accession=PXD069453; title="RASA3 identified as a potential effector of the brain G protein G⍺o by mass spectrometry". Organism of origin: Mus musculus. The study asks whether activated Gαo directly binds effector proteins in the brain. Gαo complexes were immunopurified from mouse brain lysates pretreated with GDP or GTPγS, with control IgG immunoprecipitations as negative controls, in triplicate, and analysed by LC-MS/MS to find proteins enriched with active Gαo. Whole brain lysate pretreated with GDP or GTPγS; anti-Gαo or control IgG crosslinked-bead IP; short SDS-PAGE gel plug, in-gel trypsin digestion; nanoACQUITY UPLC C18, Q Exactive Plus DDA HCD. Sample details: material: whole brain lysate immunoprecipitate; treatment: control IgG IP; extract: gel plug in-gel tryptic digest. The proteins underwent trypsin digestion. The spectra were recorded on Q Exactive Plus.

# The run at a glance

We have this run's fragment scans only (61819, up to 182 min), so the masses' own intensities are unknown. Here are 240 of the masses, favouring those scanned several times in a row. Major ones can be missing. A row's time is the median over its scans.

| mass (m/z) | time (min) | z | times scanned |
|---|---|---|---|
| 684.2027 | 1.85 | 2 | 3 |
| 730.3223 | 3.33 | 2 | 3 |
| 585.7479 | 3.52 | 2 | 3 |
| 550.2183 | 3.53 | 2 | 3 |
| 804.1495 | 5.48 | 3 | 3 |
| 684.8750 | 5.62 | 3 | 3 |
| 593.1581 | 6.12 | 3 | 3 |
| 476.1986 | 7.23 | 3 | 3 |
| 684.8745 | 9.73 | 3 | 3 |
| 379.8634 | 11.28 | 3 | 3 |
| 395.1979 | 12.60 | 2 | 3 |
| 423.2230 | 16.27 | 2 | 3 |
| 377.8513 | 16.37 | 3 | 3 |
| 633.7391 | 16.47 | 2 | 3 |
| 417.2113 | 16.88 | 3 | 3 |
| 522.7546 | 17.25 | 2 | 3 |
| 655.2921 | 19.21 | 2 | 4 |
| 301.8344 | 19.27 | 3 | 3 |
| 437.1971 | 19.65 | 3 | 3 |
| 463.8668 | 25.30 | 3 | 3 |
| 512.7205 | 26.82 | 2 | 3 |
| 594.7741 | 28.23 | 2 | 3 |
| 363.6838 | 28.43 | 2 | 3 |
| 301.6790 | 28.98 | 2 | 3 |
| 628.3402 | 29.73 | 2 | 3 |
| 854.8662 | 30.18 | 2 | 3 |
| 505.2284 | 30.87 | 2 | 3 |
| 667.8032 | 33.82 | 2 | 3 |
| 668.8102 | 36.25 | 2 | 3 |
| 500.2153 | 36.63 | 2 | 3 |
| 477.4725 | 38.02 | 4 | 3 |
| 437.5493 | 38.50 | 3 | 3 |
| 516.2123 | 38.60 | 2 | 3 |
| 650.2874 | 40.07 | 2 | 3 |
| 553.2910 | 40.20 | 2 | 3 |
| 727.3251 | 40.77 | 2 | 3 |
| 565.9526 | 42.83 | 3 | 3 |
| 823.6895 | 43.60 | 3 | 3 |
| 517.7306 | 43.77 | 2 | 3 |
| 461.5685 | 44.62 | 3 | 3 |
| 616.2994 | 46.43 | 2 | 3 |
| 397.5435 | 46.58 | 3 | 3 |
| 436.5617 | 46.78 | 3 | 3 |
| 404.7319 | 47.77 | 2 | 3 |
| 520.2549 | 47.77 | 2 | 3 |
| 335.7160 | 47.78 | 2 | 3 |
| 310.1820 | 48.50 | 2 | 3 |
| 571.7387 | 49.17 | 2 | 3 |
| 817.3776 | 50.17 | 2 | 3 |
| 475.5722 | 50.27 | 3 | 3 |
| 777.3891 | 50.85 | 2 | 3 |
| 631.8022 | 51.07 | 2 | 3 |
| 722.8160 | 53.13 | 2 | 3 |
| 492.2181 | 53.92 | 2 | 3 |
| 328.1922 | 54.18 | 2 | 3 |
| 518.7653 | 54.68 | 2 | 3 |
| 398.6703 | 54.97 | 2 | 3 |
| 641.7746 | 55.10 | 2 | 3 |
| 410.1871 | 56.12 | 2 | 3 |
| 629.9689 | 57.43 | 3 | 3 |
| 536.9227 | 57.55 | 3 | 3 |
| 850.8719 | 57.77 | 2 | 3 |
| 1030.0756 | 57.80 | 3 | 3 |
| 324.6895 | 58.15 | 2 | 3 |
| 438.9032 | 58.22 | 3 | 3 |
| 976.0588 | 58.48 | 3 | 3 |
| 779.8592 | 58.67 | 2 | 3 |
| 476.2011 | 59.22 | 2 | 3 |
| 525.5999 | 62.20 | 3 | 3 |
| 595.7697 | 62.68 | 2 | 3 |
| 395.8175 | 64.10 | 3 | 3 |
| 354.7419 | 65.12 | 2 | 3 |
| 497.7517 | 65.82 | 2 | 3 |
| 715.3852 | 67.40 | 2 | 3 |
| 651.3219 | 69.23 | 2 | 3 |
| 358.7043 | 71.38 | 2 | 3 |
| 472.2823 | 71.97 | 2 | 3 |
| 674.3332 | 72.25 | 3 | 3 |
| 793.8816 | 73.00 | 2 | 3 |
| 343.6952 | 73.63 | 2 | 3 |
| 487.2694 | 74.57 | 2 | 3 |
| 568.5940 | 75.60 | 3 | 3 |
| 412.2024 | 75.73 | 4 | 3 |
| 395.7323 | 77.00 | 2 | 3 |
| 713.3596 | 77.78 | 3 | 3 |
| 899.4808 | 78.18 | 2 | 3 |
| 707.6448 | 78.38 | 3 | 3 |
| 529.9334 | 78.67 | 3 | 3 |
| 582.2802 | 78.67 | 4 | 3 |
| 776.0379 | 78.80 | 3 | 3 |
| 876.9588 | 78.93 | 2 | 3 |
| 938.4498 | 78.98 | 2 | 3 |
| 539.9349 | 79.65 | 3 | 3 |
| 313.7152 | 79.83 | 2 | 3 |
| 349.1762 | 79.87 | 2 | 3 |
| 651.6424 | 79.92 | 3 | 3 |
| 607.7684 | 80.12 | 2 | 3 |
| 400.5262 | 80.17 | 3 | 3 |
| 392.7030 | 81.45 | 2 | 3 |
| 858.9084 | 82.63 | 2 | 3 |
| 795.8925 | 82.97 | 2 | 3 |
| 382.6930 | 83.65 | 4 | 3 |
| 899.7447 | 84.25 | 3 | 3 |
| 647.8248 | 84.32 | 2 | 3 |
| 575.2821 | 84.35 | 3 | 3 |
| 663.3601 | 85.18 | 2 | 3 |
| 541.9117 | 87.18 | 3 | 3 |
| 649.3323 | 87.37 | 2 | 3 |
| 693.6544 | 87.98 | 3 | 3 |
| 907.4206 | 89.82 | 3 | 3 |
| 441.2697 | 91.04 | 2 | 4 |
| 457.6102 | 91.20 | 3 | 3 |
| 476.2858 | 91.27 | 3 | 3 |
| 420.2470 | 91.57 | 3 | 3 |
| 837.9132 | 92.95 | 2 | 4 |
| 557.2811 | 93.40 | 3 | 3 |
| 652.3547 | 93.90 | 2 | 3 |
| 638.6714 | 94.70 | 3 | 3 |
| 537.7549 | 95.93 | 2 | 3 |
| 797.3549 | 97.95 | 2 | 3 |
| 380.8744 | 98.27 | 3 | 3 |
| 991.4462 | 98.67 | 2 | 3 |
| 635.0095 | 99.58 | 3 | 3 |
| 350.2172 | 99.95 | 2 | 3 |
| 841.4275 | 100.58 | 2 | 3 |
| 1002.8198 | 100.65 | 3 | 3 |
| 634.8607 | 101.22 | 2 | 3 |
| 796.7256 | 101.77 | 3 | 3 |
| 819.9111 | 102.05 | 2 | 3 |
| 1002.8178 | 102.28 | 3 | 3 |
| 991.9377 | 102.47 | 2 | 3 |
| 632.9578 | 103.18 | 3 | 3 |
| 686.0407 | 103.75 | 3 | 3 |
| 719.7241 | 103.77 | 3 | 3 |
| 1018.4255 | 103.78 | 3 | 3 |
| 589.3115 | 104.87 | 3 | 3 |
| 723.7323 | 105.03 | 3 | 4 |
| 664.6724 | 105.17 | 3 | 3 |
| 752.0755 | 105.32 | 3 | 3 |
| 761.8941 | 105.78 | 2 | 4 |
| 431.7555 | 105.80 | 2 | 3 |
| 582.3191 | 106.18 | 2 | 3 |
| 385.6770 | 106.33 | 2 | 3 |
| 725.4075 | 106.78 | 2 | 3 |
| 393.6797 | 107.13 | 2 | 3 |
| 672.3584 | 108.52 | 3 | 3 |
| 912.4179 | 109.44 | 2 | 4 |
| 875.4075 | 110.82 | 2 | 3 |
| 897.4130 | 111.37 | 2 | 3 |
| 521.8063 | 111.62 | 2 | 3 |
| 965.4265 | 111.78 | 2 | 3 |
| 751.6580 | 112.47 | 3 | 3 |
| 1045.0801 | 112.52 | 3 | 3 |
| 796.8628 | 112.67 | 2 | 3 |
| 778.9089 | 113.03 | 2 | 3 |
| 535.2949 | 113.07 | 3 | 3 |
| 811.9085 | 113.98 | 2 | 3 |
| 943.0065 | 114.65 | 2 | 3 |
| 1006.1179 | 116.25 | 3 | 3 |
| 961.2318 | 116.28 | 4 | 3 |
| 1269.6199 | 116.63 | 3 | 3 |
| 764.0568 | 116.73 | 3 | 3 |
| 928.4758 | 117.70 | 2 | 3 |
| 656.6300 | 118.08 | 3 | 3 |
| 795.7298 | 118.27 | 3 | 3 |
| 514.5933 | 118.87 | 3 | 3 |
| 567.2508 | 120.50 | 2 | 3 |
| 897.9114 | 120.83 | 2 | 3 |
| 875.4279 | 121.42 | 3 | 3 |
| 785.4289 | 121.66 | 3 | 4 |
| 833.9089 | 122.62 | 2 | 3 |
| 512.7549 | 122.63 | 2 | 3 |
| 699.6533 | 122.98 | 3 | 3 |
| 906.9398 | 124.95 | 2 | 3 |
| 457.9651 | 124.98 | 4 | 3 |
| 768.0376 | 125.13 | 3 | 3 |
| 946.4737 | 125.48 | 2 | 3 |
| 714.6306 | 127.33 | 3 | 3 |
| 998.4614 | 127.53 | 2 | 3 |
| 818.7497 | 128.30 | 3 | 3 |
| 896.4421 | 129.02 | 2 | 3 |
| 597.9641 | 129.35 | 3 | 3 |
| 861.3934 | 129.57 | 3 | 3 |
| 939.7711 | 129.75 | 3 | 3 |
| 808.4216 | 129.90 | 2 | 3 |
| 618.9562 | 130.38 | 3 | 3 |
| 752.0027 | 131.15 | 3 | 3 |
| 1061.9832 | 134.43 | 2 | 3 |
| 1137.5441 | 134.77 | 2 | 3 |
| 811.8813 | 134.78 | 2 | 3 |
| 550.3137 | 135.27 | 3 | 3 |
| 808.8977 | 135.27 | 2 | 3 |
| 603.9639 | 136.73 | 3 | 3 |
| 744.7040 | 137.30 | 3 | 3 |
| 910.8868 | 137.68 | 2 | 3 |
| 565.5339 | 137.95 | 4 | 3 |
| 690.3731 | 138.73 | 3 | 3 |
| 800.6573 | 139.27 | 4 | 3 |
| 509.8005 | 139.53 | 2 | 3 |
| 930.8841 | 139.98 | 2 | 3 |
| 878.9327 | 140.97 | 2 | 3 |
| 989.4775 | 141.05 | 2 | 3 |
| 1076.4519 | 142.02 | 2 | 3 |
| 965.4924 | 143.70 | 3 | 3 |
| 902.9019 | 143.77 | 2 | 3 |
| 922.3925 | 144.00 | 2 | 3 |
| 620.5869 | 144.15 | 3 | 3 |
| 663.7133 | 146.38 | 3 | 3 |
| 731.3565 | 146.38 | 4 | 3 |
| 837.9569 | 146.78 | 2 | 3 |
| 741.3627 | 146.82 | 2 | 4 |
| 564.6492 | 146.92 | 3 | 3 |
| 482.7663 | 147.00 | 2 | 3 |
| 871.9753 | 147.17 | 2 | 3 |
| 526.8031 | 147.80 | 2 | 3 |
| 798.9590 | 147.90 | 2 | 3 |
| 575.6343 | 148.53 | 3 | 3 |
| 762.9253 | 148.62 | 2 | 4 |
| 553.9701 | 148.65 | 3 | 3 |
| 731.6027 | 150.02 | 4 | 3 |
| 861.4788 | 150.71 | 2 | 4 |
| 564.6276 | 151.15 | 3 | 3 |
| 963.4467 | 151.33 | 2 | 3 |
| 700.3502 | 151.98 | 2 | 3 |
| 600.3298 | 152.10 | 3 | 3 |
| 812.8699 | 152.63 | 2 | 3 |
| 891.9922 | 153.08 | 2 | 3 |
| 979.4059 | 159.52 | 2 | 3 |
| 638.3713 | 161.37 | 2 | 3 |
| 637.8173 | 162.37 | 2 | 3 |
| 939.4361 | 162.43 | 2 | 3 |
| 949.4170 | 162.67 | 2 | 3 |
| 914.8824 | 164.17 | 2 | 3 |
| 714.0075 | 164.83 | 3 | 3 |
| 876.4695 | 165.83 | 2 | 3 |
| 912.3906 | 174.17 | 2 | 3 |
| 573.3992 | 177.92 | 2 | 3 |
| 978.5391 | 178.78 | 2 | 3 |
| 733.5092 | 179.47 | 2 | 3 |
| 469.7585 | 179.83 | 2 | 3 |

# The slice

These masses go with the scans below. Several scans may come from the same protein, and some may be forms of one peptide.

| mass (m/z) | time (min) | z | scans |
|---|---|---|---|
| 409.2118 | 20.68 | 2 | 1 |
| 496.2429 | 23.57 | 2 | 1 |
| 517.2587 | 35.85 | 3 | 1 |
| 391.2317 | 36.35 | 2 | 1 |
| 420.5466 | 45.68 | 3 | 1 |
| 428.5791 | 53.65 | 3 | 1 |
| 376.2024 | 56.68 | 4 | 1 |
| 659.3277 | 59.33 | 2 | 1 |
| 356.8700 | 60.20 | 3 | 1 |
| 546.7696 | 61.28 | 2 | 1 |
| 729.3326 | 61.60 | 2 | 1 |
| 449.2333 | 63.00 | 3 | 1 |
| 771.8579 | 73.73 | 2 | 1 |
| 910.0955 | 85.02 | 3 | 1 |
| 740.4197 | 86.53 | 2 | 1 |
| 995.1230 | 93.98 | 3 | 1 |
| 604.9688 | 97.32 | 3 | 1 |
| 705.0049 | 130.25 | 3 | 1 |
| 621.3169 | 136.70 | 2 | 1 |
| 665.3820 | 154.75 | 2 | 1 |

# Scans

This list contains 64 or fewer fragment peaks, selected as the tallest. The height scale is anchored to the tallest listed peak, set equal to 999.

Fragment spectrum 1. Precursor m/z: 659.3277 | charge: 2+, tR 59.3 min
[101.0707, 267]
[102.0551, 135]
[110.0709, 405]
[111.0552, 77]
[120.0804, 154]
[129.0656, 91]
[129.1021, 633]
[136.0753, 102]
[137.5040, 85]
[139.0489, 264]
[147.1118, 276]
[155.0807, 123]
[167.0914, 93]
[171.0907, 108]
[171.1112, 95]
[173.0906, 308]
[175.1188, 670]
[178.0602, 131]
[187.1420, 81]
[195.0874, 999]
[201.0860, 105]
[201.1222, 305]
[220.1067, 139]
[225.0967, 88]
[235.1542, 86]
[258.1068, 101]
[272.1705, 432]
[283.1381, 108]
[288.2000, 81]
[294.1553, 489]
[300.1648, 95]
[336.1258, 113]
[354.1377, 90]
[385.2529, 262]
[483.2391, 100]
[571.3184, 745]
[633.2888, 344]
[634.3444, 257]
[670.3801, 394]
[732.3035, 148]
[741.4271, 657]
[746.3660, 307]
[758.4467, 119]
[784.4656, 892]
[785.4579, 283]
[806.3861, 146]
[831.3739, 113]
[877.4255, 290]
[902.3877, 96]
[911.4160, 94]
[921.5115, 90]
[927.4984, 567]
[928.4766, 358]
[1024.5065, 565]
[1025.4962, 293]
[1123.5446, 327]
Matched peaks:
110.0709,imm(H)
120.0804,imm(F)
167.0914,a2
175.1188,y1
195.0874,b2
294.1553,b3
634.3444,y6
806.3861,y8
877.4255,y9
1024.5065,y10
Putative peptide: GHVFAGDVSSSVR 98%
Source protein: Adhesion G protein-coupled receptor L2 (Adgrl2, Q8JZZ7)

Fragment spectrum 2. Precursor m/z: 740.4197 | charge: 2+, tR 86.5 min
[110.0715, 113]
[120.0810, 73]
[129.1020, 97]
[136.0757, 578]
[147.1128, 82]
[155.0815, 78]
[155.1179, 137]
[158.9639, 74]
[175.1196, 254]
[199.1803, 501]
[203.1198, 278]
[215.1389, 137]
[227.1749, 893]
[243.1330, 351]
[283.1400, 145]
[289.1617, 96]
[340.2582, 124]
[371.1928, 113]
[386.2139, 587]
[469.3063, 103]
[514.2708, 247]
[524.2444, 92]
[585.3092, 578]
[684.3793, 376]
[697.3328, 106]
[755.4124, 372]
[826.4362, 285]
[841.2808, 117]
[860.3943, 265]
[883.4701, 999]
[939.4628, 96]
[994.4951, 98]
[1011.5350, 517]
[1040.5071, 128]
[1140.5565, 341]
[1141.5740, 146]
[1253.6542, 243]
Matched peaks:
175.1196,y1
199.1803,a2
215.1389,internal LE-CO
227.1749,b2
243.1330,internal LE
289.1617,y2
340.2582,b3
371.1928,internal LEQ
386.2139,y3
469.3063,b4
514.2708,y4
585.3092,y5
684.3793,y6
755.4124,y7
883.4701,y9
994.4951,y10-NH3
1011.5350,y10
1140.5565,y11
1253.6542,y12
Putative peptide: LLLEQGAAVAQPNR 99%
Source protein: Protein TANC2 (Tanc2, A2A690)

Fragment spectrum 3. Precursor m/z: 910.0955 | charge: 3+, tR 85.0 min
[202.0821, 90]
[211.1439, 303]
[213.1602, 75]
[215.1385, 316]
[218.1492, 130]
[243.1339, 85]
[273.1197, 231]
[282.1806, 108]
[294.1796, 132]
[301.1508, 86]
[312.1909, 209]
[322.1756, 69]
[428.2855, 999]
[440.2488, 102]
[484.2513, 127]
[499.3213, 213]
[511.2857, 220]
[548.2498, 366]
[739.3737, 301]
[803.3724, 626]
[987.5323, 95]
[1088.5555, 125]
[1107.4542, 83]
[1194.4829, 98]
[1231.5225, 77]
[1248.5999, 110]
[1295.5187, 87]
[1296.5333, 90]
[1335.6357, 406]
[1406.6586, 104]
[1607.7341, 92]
Matched peaks:
215.1385,a2
243.1339,b2
301.1508,internal TQA
312.1909,a3
322.1756,b3-H2O
440.2488,internal PLTQ
484.2513,y4-CH4SO
511.2857,internal PLTQA
548.2498,y4
739.3737,y7-CH4SO
803.3724,y7
1107.4542,y10
1194.4829,y11
Putative peptide: ELPLTQAPSAHSSITSGSC(+57.02)PGTPEM(+15.99)R isolated at M+1 55%; or ELPLTQAPSAHSSITSGSC(+57.02)PGTP(+15.99)EMR isolated at M+1 5%
Source protein: Protein TANC2 (Tanc2, A2A690), if the peptide is right

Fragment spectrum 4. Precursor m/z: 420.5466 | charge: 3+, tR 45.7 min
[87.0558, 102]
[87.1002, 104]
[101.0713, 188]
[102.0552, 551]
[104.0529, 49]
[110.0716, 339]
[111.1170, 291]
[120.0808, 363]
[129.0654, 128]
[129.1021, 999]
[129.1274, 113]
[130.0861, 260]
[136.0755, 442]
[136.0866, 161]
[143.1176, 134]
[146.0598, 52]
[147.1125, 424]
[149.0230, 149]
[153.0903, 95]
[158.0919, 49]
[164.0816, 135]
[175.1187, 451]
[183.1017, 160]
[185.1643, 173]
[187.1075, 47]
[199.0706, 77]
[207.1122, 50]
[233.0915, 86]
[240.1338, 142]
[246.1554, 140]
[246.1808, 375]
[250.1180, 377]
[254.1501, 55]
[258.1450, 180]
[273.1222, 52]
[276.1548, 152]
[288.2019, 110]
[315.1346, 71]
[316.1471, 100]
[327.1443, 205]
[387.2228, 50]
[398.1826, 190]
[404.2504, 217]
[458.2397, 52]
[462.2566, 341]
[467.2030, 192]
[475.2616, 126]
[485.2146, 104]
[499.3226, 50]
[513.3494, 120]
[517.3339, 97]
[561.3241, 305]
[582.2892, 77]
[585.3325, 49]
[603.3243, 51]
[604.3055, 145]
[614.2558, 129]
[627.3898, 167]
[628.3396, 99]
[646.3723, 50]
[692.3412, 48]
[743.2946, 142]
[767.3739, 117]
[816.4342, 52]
Matched peaks: nothing assigned
Putative peptide: not identified

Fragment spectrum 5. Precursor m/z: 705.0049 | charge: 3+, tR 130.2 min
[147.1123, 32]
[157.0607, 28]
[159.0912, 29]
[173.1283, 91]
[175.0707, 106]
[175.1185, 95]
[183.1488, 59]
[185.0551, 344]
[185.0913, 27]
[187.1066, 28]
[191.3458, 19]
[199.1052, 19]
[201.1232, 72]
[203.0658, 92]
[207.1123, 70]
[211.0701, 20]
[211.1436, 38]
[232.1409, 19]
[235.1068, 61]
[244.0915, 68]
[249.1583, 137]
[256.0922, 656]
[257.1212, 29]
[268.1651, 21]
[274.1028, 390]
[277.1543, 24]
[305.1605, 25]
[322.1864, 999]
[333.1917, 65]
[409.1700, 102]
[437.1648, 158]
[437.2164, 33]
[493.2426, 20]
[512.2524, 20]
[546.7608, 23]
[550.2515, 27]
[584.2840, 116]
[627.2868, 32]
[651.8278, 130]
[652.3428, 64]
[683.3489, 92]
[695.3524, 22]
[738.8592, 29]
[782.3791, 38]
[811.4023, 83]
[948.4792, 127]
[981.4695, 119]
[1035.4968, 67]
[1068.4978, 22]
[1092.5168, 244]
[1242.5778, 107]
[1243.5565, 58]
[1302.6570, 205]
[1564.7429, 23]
Matched peaks:
173.1283,internal IS-CO
175.0707,a2
175.1185,y1
183.1488,internal PL-CO
185.0551,b2-H2O
185.0913,internal SP
201.1232,internal IS
203.0658,b2
207.1123,internal AY-CO
211.1436,internal PL
235.1068,internal AY
249.1583,internal YI-CO
256.0922,b3-H2O
268.1651,internal PLG
274.1028,b3
277.1543,internal YI
305.1605,y2-NH3
322.1864,y2
409.1700,a4
437.1648,b4
437.2164,y3
546.7608,y9^2
550.2515,b5
584.2840,y4
651.8278,y11^2
683.3489,y5
695.3524,y12^2
738.8592,y13^2
782.3791,y14^2
811.4023,y6
948.4792,y7
1035.4968,y8
1092.5168,y9
1302.6570,y11
Putative peptide: DSAYISSSPLGSHQVFDFR 99%
Source protein: Protein TANC2 (Tanc2, A2A690)

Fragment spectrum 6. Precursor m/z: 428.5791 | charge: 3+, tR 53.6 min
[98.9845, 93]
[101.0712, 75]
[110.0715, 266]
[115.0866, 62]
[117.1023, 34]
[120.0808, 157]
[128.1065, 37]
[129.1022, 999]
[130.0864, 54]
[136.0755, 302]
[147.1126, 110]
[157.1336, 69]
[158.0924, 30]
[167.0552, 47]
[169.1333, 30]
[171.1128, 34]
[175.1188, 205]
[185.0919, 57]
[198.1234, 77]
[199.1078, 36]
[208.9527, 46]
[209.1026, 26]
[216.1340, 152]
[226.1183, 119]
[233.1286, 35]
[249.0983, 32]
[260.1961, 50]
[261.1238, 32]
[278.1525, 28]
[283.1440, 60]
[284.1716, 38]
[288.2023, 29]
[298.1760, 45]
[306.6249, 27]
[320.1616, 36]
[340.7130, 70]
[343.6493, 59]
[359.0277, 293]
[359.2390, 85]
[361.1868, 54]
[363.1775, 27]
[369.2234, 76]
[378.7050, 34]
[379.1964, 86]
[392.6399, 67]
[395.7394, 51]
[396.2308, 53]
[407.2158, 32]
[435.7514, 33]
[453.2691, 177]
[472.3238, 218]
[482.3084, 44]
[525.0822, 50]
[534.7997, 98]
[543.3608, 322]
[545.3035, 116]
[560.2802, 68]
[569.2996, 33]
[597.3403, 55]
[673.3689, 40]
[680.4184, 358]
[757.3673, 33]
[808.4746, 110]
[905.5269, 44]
Matched peaks:
101.0712,imm(Q)
110.0715,imm(H)
136.0755,imm(Y)
158.0924,y1-NH3
175.1188,y1
198.1234,b2-H2O
199.1078,b2-NH3
209.1026,internal HA
216.1340,b2
226.1183,internal PQ
233.1286,internal YP-CO
261.1238,internal YP
288.2023,y2
340.7130,y6^2
359.2390,y3
361.1868,b3-H2O
363.1775,internal PQH
379.1964,b3
396.2308,y7-NH3^2
453.2691,y8^2
472.3238,y4
534.7997,y9^2
543.3608,y5
680.4184,y6
808.4746,y7
905.5269,y8
Putative peptide: SKYPQHALALR 99%
Source protein: SRC kinase signaling inhibitor 1 (Srcin1, Q9QWI6)

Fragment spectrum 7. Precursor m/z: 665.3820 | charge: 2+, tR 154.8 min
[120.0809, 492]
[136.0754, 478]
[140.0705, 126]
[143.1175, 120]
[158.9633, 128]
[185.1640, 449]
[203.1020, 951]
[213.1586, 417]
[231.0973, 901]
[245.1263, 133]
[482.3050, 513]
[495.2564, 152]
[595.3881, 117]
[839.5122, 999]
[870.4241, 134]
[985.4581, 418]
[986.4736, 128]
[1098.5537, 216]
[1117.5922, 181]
Matched peaks:
120.0809,imm(F)
136.0754,imm(Y)
185.1640,a2
213.1586,b2
245.1263,internal PF
482.3050,y4
595.3881,y5
839.5122,y7
1117.5922,y9
Putative peptide: VLYDPFLPPLR 90%
Source protein: Carbonic anhydrase-related protein 11 (Ca11, O70354)

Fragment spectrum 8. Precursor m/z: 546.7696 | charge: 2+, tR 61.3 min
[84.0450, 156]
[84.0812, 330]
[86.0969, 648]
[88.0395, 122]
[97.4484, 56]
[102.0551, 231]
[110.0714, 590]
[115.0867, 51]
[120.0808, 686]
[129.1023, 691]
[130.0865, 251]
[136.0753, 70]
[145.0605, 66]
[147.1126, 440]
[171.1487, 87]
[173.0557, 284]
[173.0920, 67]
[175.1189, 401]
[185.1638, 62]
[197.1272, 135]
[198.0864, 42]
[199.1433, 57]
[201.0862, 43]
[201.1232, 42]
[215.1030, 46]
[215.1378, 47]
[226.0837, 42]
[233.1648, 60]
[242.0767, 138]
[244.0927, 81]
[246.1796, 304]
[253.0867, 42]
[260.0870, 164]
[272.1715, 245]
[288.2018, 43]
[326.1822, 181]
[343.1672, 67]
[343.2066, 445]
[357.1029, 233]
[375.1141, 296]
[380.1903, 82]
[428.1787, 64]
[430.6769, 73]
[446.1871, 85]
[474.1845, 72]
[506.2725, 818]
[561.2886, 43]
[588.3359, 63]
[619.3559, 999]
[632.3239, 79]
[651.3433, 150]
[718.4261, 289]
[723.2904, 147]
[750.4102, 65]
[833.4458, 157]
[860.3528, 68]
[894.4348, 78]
Matched peaks:
86.0969,imm(L/I)
88.0395,a1
136.0753,imm(Y)
145.0605,a2
173.0557,b2
175.1189,y1
215.1030,internal DV
242.0767,b3-H2O
260.0870,b3
326.1822,y3-NH3
343.2066,y3
357.1029,b4-H2O
375.1141,b4
446.1871,a5
474.1845,b5
506.2725,y4
619.3559,y5
718.4261,y6
833.4458,y7
Putative peptide: DGSDVIYPAR 99%
Source protein: DnaJ homolog subfamily B member 1 (Dnajb1, Q9QYJ3)

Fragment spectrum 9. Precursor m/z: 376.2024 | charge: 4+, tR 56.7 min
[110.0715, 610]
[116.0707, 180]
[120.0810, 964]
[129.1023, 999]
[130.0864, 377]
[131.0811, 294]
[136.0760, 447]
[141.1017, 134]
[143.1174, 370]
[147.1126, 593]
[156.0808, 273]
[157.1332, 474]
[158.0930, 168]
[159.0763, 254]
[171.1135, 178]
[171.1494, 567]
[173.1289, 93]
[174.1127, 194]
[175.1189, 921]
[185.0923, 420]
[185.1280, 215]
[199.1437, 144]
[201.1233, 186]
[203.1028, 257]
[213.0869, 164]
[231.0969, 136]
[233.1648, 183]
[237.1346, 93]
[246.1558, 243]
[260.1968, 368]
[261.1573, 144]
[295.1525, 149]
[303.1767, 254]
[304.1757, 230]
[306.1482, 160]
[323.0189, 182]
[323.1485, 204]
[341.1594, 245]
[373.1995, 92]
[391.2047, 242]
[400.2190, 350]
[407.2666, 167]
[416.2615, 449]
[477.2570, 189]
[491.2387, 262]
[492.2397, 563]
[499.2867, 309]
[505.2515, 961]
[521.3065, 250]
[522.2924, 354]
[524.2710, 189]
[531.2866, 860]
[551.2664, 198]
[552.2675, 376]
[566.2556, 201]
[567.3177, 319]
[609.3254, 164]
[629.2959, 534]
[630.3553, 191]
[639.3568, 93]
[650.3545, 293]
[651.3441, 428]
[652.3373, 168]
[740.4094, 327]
Matched peaks:
110.0715,imm(H)
120.0810,imm(F)
158.0930,y1-NH3
175.1189,y1
304.1757,b2
306.1482,y5-H2O^2
373.1995,b3-H2O
391.2047,b3
400.2190,b11^3
477.2570,a4
492.2397,y4
505.2515,b4
629.2959,y5
Putative peptide: RFSNVGLVHTSER 99%
Source protein: SRC kinase signaling inhibitor 1 (Srcin1, Q9QWI6)

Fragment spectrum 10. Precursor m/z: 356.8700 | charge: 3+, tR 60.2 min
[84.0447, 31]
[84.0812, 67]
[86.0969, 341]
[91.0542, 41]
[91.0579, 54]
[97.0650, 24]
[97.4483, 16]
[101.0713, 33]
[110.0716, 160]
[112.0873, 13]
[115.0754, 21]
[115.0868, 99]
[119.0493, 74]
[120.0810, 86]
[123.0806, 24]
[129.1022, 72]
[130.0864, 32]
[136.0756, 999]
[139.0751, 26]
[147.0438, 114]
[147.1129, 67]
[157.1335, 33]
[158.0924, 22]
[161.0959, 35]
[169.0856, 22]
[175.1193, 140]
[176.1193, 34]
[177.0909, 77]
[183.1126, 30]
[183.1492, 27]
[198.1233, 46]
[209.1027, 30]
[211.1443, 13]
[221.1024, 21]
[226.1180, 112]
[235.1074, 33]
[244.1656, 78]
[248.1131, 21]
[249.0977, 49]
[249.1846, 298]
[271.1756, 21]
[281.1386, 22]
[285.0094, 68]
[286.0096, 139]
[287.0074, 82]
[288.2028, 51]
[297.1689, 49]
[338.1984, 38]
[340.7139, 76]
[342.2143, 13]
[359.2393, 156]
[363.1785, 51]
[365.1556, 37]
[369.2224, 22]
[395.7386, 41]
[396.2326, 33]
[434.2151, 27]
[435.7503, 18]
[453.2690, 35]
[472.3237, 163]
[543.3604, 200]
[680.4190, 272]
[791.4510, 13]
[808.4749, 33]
Against scan 6, the neutral mass is about 215.13 Da lighter. The peaks in common include that scan's y2, y3, y4, y5, y6, y6^2, y7 and y8^2.
Matched peaks:
84.0447,imm(Q-NH3)
86.0969,imm(L/I)
101.0713,imm(Q)
110.0716,imm(H)
112.0873,imm(R-NH3)
136.0756,imm(Y)
158.0924,y1-NH3
175.1193,y1
198.1233,internal PQ-CO
209.1027,internal HA
226.1180,internal PQ
271.1756,y2-NH3
288.2028,y2
340.7139,y6^2
342.2143,y3-NH3
359.2393,y3
363.1785,internal PQH
396.2326,y7-NH3^2
434.2151,internal PQHA
453.2690,y8^2
472.3237,y4
543.3604,y5
680.4190,y6
791.4510,y7-NH3
808.4749,y7
Putative peptide: YPQHALALR 99%
Source protein: SRC kinase signaling inhibitor 1 (Srcin1, Q9QWI6)

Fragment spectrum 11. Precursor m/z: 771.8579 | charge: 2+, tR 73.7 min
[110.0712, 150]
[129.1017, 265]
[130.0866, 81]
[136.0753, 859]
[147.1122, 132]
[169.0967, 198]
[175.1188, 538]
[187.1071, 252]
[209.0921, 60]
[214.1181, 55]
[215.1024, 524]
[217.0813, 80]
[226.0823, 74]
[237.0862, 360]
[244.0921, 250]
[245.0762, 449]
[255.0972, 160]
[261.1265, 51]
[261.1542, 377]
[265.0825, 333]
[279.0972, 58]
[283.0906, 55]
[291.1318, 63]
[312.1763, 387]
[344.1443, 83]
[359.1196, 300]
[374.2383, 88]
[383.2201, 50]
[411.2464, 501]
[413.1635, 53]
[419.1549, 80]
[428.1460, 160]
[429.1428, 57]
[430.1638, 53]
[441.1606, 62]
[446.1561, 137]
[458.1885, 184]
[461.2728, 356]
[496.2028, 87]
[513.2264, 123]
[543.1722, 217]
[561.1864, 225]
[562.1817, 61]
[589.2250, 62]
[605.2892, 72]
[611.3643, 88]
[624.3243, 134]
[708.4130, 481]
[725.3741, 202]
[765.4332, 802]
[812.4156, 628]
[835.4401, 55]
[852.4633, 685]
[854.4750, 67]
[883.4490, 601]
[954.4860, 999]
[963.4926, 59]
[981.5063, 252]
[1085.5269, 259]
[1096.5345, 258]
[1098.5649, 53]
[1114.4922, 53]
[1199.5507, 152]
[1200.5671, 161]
Matched peaks:
129.1017,y1-H2O
130.0866,y1-NH3
136.0753,imm(Y)
147.1122,y1
187.1071,a2
215.1024,b2
217.0813,internal DE-CO
226.0823,internal EN-H2O
244.0921,internal EN
245.0762,internal DE
261.1542,y2
344.1443,b3
359.1196,internal DEN
374.2383,y3
441.1606,b4-NH3
458.1885,b4
461.2728,y4
589.2250,b5
624.3243,y5
725.3741,y6
812.4156,y7
883.4490,y8
954.4860,y9
1085.5269,y10
1199.5507,y11
Putative peptide: VDENMAASTYSLNK 99%
Source protein: Protein TANC2 (Tanc2, A2A690)

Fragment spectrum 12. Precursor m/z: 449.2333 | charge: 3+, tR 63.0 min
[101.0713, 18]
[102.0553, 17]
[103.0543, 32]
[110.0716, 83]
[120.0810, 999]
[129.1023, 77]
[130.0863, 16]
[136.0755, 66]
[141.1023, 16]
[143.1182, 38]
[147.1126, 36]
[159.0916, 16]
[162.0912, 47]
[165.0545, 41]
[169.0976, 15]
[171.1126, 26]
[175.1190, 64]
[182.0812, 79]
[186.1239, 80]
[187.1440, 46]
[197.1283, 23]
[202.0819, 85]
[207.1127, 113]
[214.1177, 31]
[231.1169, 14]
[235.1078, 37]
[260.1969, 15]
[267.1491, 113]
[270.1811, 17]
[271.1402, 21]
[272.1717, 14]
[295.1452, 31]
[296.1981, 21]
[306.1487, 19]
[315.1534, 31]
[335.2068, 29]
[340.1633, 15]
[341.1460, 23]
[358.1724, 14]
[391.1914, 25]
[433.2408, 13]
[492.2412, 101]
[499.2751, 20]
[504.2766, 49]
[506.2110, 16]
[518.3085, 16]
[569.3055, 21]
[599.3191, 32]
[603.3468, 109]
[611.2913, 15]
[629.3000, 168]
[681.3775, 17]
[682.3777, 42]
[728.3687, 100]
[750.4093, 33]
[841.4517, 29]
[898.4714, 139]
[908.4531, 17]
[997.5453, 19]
Compared with scan 9, this peptide measures about 156.10 Da lighter. Shared peaks include that scan's y1, y4 and y5. Shifted by that mass: scan 9's b3 to 235.1078 (b2 here).
Matched peaks:
102.0553,imm(E)
110.0716,imm(H)
120.0810,imm(F)
143.1182,internal GL-CO
171.1126,internal GL
175.1190,y1
186.1239,internal NV-CO
202.0819,internal SN
207.1127,a2
214.1177,internal NV
235.1078,b2
270.1811,internal VGL
271.1402,internal NVG
306.1487,y5-H2O^2
315.1534,y5^2
358.1724,internal SNVG
391.1914,y3
492.2412,y4
499.2751,y9^2
611.2913,y5-H2O
629.3000,y5
728.3687,y6
841.4517,y7
898.4714,y8
997.5453,y9
Putative peptide: FSNVGLVHTSER 99%
Source protein: SRC kinase signaling inhibitor 1 (Srcin1, Q9QWI6)

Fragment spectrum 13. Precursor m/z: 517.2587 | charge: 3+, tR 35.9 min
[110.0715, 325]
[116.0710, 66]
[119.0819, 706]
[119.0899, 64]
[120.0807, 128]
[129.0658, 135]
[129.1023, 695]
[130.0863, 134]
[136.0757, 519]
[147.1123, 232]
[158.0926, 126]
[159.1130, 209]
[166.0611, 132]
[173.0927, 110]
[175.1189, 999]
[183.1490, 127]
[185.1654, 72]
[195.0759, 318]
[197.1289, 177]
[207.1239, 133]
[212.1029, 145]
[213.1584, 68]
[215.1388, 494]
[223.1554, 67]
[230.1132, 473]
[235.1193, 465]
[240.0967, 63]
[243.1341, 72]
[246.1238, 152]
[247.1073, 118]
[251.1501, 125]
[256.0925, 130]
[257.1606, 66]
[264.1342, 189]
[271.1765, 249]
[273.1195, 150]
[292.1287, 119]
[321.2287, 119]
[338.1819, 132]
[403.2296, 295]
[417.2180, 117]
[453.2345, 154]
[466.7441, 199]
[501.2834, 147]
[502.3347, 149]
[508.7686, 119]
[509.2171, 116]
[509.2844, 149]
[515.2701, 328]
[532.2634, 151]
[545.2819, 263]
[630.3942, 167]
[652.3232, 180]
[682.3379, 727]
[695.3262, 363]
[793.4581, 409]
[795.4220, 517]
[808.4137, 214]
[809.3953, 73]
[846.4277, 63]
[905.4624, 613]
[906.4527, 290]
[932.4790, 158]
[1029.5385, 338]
Matched peaks:
110.0715,imm(H)
136.0757,imm(Y)
158.0926,y1-NH3
175.1189,y1
212.1029,b2-H2O
230.1132,b2
417.2180,y3
466.7441,y7^2
515.2701,y8^2
545.2819,y4
652.3232,y10-NH3^2
682.3379,y5
795.4220,y6
932.4790,y7
1029.5385,y8
Putative peptide: TQQYPHLHQQNR 99%
Source protein: Protein TANC2 (Tanc2, A2A690)

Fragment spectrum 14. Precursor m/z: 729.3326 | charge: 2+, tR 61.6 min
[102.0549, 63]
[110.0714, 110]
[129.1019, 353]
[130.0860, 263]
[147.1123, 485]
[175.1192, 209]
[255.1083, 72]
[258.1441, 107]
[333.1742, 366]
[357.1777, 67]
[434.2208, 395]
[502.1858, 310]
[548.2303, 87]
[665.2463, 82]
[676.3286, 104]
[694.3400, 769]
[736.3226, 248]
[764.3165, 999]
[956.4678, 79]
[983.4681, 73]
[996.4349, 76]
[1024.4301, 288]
Matched peaks:
102.0549,imm(E)
129.1019,y1-H2O
130.0860,y1-NH3
147.1123,y1
255.1083,b2-NH3
258.1441,y2-H2O
333.1742,y3
434.2208,y4
502.1858,b4
548.2303,internal PYTGE
665.2463,b5
676.3286,y6-H2O
694.3400,y6
736.3226,a6
764.3165,b6
956.4678,y8
996.4349,a8
1024.4301,b8
Putative peptide: DRDDYVPYTGEK 99%
Source protein: Tropomodulin-3 (Tmod3, Q9JHJ0)

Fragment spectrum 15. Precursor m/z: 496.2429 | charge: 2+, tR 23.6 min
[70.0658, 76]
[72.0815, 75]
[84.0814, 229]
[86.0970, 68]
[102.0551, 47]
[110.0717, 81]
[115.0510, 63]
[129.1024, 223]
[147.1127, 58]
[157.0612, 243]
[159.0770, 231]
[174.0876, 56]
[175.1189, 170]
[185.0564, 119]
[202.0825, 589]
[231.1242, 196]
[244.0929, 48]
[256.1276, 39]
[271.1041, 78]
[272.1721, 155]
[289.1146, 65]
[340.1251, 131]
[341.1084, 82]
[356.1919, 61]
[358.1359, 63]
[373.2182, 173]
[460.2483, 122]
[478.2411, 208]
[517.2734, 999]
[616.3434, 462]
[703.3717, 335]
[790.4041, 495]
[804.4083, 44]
Matched peaks:
70.0658,imm(P)
72.0815,imm(V)
174.0876,a2
175.1189,y1
185.0564,b2-NH3
202.0825,b2
271.1041,b3-H2O
289.1146,b3
356.1919,y3-NH3
358.1359,b4-H2O
373.2182,y3
460.2483,y4
517.2734,y5
616.3434,y6
703.3717,y7
790.4041,y8
Putative peptide: SNSSVGSPTR 99%
Source protein: Protein TANC2 (Tanc2, A2A690)

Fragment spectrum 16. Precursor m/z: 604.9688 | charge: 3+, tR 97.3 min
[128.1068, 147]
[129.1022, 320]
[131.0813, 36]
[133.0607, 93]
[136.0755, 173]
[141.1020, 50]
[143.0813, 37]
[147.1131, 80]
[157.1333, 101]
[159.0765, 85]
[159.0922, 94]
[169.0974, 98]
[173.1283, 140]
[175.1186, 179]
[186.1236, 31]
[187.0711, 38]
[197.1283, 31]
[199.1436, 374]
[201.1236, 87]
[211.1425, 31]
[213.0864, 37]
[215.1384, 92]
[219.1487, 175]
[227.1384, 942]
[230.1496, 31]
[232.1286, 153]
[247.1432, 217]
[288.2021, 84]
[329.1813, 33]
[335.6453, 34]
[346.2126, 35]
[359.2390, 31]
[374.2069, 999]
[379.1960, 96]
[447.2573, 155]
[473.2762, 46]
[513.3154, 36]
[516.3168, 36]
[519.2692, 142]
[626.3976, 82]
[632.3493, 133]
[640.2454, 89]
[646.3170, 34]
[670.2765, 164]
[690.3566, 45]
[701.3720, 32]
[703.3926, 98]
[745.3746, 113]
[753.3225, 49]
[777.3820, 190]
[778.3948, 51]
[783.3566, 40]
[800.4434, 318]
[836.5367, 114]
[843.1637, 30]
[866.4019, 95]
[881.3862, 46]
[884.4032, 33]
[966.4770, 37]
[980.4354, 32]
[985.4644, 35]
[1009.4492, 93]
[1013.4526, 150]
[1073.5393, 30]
Matched peaks:
175.1186,y1
288.2021,y2
335.6453,b6^2
359.2390,y3
519.2692,y4
632.3493,y5
670.2765,b6
703.3926,y6
783.3566,b7
800.4434,y7
866.4019,b8-H2O
884.4032,b8
1013.4526,b9
Putative peptide: (+26.02)-AGDREDITEPAIC(+57.02)ALR 75%
Source protein: Catenin beta-1 (Ctnnb1, Q02248), if the peptide is right

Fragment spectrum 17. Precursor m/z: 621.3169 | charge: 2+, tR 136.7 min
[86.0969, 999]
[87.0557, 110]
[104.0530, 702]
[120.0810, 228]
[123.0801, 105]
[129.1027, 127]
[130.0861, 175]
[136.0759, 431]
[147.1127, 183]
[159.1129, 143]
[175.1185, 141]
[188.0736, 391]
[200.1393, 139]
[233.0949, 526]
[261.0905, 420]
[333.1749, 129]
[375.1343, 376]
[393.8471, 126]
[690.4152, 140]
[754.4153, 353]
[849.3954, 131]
Matched peaks:
86.0969,imm(L/I)
87.0557,imm(N)
104.0530,imm(M)
120.0810,imm(F)
129.1027,y1-H2O
130.0861,y1-NH3
147.1127,y1
233.0949,a2
261.0905,b2
375.1343,b3
690.4152,y6-CH4SO
754.4153,y6
Putative peptide: MENLSM(+15.99)FLIK 90%
Source protein: Protein TANC2 (Tanc2, A2A690)

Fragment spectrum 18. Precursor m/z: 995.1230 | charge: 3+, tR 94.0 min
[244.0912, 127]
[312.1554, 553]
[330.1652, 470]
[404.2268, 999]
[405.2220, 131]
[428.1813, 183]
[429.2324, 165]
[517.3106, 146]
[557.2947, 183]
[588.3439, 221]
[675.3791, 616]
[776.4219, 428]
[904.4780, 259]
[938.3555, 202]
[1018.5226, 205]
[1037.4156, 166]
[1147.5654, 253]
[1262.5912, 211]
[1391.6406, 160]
Matched peaks:
244.0912,internal DQ
312.1554,b3-H2O
330.1652,b3
404.2268,y3
429.2324,b4
517.3106,y4
557.2947,b5
588.3439,y5
675.3791,y6
776.4219,y7
904.4780,y8
1018.5226,y9
1147.5654,y10
1262.5912,y11
Putative peptide: VTEVQPSDQYSMEVQDENQTSAITQR 90%
Source protein: Protein TANC2 (Tanc2, A2A690)

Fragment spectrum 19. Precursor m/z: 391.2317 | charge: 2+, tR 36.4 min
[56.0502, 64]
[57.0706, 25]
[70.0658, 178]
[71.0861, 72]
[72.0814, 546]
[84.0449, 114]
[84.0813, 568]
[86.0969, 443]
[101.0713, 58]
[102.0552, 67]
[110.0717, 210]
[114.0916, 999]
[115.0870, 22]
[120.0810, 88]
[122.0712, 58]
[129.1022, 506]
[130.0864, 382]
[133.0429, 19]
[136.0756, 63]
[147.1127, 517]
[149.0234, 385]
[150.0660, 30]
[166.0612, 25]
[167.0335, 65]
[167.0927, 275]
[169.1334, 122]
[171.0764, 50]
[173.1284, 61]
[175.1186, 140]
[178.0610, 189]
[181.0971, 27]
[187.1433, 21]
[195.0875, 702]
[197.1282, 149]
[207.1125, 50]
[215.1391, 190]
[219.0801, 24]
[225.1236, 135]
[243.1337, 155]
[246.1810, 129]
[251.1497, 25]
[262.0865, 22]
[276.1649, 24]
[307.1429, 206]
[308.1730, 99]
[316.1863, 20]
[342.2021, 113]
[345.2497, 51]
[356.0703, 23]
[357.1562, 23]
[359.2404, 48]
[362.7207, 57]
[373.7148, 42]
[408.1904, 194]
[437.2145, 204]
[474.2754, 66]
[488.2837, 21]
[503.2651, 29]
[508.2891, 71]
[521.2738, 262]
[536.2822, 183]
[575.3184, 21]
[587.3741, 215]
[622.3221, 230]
Matched peaks:
72.0814,imm(V)
84.0449,imm(E-H2O)
84.0813,imm(K-NH3)
86.0969,imm(L/I)
102.0552,imm(E)
110.0717,imm(H)
129.1022,y1-H2O
130.0864,y1-NH3
147.1127,y1
167.0927,a2
195.0875,b2
246.1810,y2
308.1730,b3
342.2021,internal LEV
345.2497,y3
362.7207,y6^2
437.2145,b4
508.2891,a5
536.2822,b5
587.3741,y5
Putative peptide: GHLEVVK 95%; or GHIEVVK 5%
Source protein: Protein TANC2 (Tanc2, A2A690) (or a close relative)

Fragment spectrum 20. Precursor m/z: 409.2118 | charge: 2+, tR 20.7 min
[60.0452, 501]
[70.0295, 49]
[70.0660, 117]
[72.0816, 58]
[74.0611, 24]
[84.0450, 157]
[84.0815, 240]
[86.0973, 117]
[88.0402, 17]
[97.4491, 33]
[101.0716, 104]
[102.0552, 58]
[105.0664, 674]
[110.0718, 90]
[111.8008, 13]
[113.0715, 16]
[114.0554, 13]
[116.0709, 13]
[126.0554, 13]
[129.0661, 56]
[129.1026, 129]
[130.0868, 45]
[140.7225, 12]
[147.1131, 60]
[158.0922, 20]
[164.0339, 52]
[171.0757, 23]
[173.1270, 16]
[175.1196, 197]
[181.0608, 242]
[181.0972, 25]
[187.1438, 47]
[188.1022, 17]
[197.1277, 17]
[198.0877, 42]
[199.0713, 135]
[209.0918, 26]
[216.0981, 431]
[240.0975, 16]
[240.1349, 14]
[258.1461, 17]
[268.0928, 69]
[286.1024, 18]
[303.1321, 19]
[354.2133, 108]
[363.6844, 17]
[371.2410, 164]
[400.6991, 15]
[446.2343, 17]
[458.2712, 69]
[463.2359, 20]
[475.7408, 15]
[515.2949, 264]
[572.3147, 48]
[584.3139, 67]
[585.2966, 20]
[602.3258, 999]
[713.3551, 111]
Matched peaks:
60.0452,a1
70.0660,imm(P)
72.0816,imm(V)
84.0450,imm(Q-NH3)
101.0716,imm(Q)
158.0922,y1-NH3
175.1196,y1
188.1022,a2
197.1277,internal PV
198.0877,b2-H2O
199.0713,b2-NH3
216.0981,b2
286.1024,b3-NH3
303.1321,b3
354.2133,y3-NH3
371.2410,y3
400.6991,p-NH3^2
458.2712,y4
515.2949,y5
584.3139,y6-H2O
585.2966,y6-NH3
602.3258,y6
713.3551,y7-NH3
Putative peptide: SQSGSPVR 99%
Source protein: Protein TANC2 (Tanc2, A2A690)

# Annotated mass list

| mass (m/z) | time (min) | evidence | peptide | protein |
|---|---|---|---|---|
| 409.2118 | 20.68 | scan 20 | SQSGSPVR | Tanc2 |
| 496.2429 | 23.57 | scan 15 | SNSSVGSPTR | Tanc2 |
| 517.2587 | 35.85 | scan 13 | TQQYPHLHQQNR | Tanc2 |
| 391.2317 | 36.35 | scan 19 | GHLEVVK | Tanc2 (or a close relative) |
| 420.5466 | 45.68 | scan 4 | unassigned | - |
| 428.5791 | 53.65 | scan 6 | SKYPQHALALR | Srcin1 |
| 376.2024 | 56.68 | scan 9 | RFSNVGLVHTSER | Srcin1 |
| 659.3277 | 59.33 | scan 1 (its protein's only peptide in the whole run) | GHVFAGDVSSSVR | Adgrl2 (rests on one peptide) |
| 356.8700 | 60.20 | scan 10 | YPQHALALR | Srcin1 |
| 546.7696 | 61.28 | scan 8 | DGSDVIYPAR | Dnajb1 |
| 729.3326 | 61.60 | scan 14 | DRDDYVPYTGEK | Tmod3 |
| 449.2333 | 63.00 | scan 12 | FSNVGLVHTSER | Srcin1 |
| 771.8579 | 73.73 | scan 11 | VDENMAASTYSLNK | Tanc2 |
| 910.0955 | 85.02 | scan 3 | ELPLTQAPSAHSSITSGSC(+57.02)PGTPEM(+15.99)R isolated at M+1 (uncertain) | Tanc2, if the peptide is right |
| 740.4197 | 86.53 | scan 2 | LLLEQGAAVAQPNR | Tanc2 |
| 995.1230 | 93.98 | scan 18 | VTEVQPSDQYSMEVQDENQTSAITQR | Tanc2 |
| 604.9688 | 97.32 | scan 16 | (+26.02)-AGDREDITEPAIC(+57.02)ALR (uncertain) | Ctnnb1, if the peptide is right |
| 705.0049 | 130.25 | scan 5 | DSAYISSSPLGSHQVFDFR | Tanc2 |
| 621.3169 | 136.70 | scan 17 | MENLSM(+15.99)FLIK | Tanc2 |
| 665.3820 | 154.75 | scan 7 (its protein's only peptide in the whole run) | VLYDPFLPPLR | Ca11 (rests on one peptide) |

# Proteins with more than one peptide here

- Scans 2, 5, 11, 13, 15, 17, 18, 19 and 20: 9 peptides of Protein TANC2 (Tanc2, A2A690). These scans cover residues 102-127, 228-241, 745-754, 962-968, 1052-1065, 1455-1483, 1560-1567 and 1859-1870 of its 1994 residues. 1 of the peptides could also come from a close relative. Scan 3 may belong here too.
- Scans 6, 9, 10 and 12: 4 peptides of SRC kinase signaling inhibitor 1 (Srcin1, Q9QWI6). These scans cover residues 77-89 and 123-133 of its 1250 residues.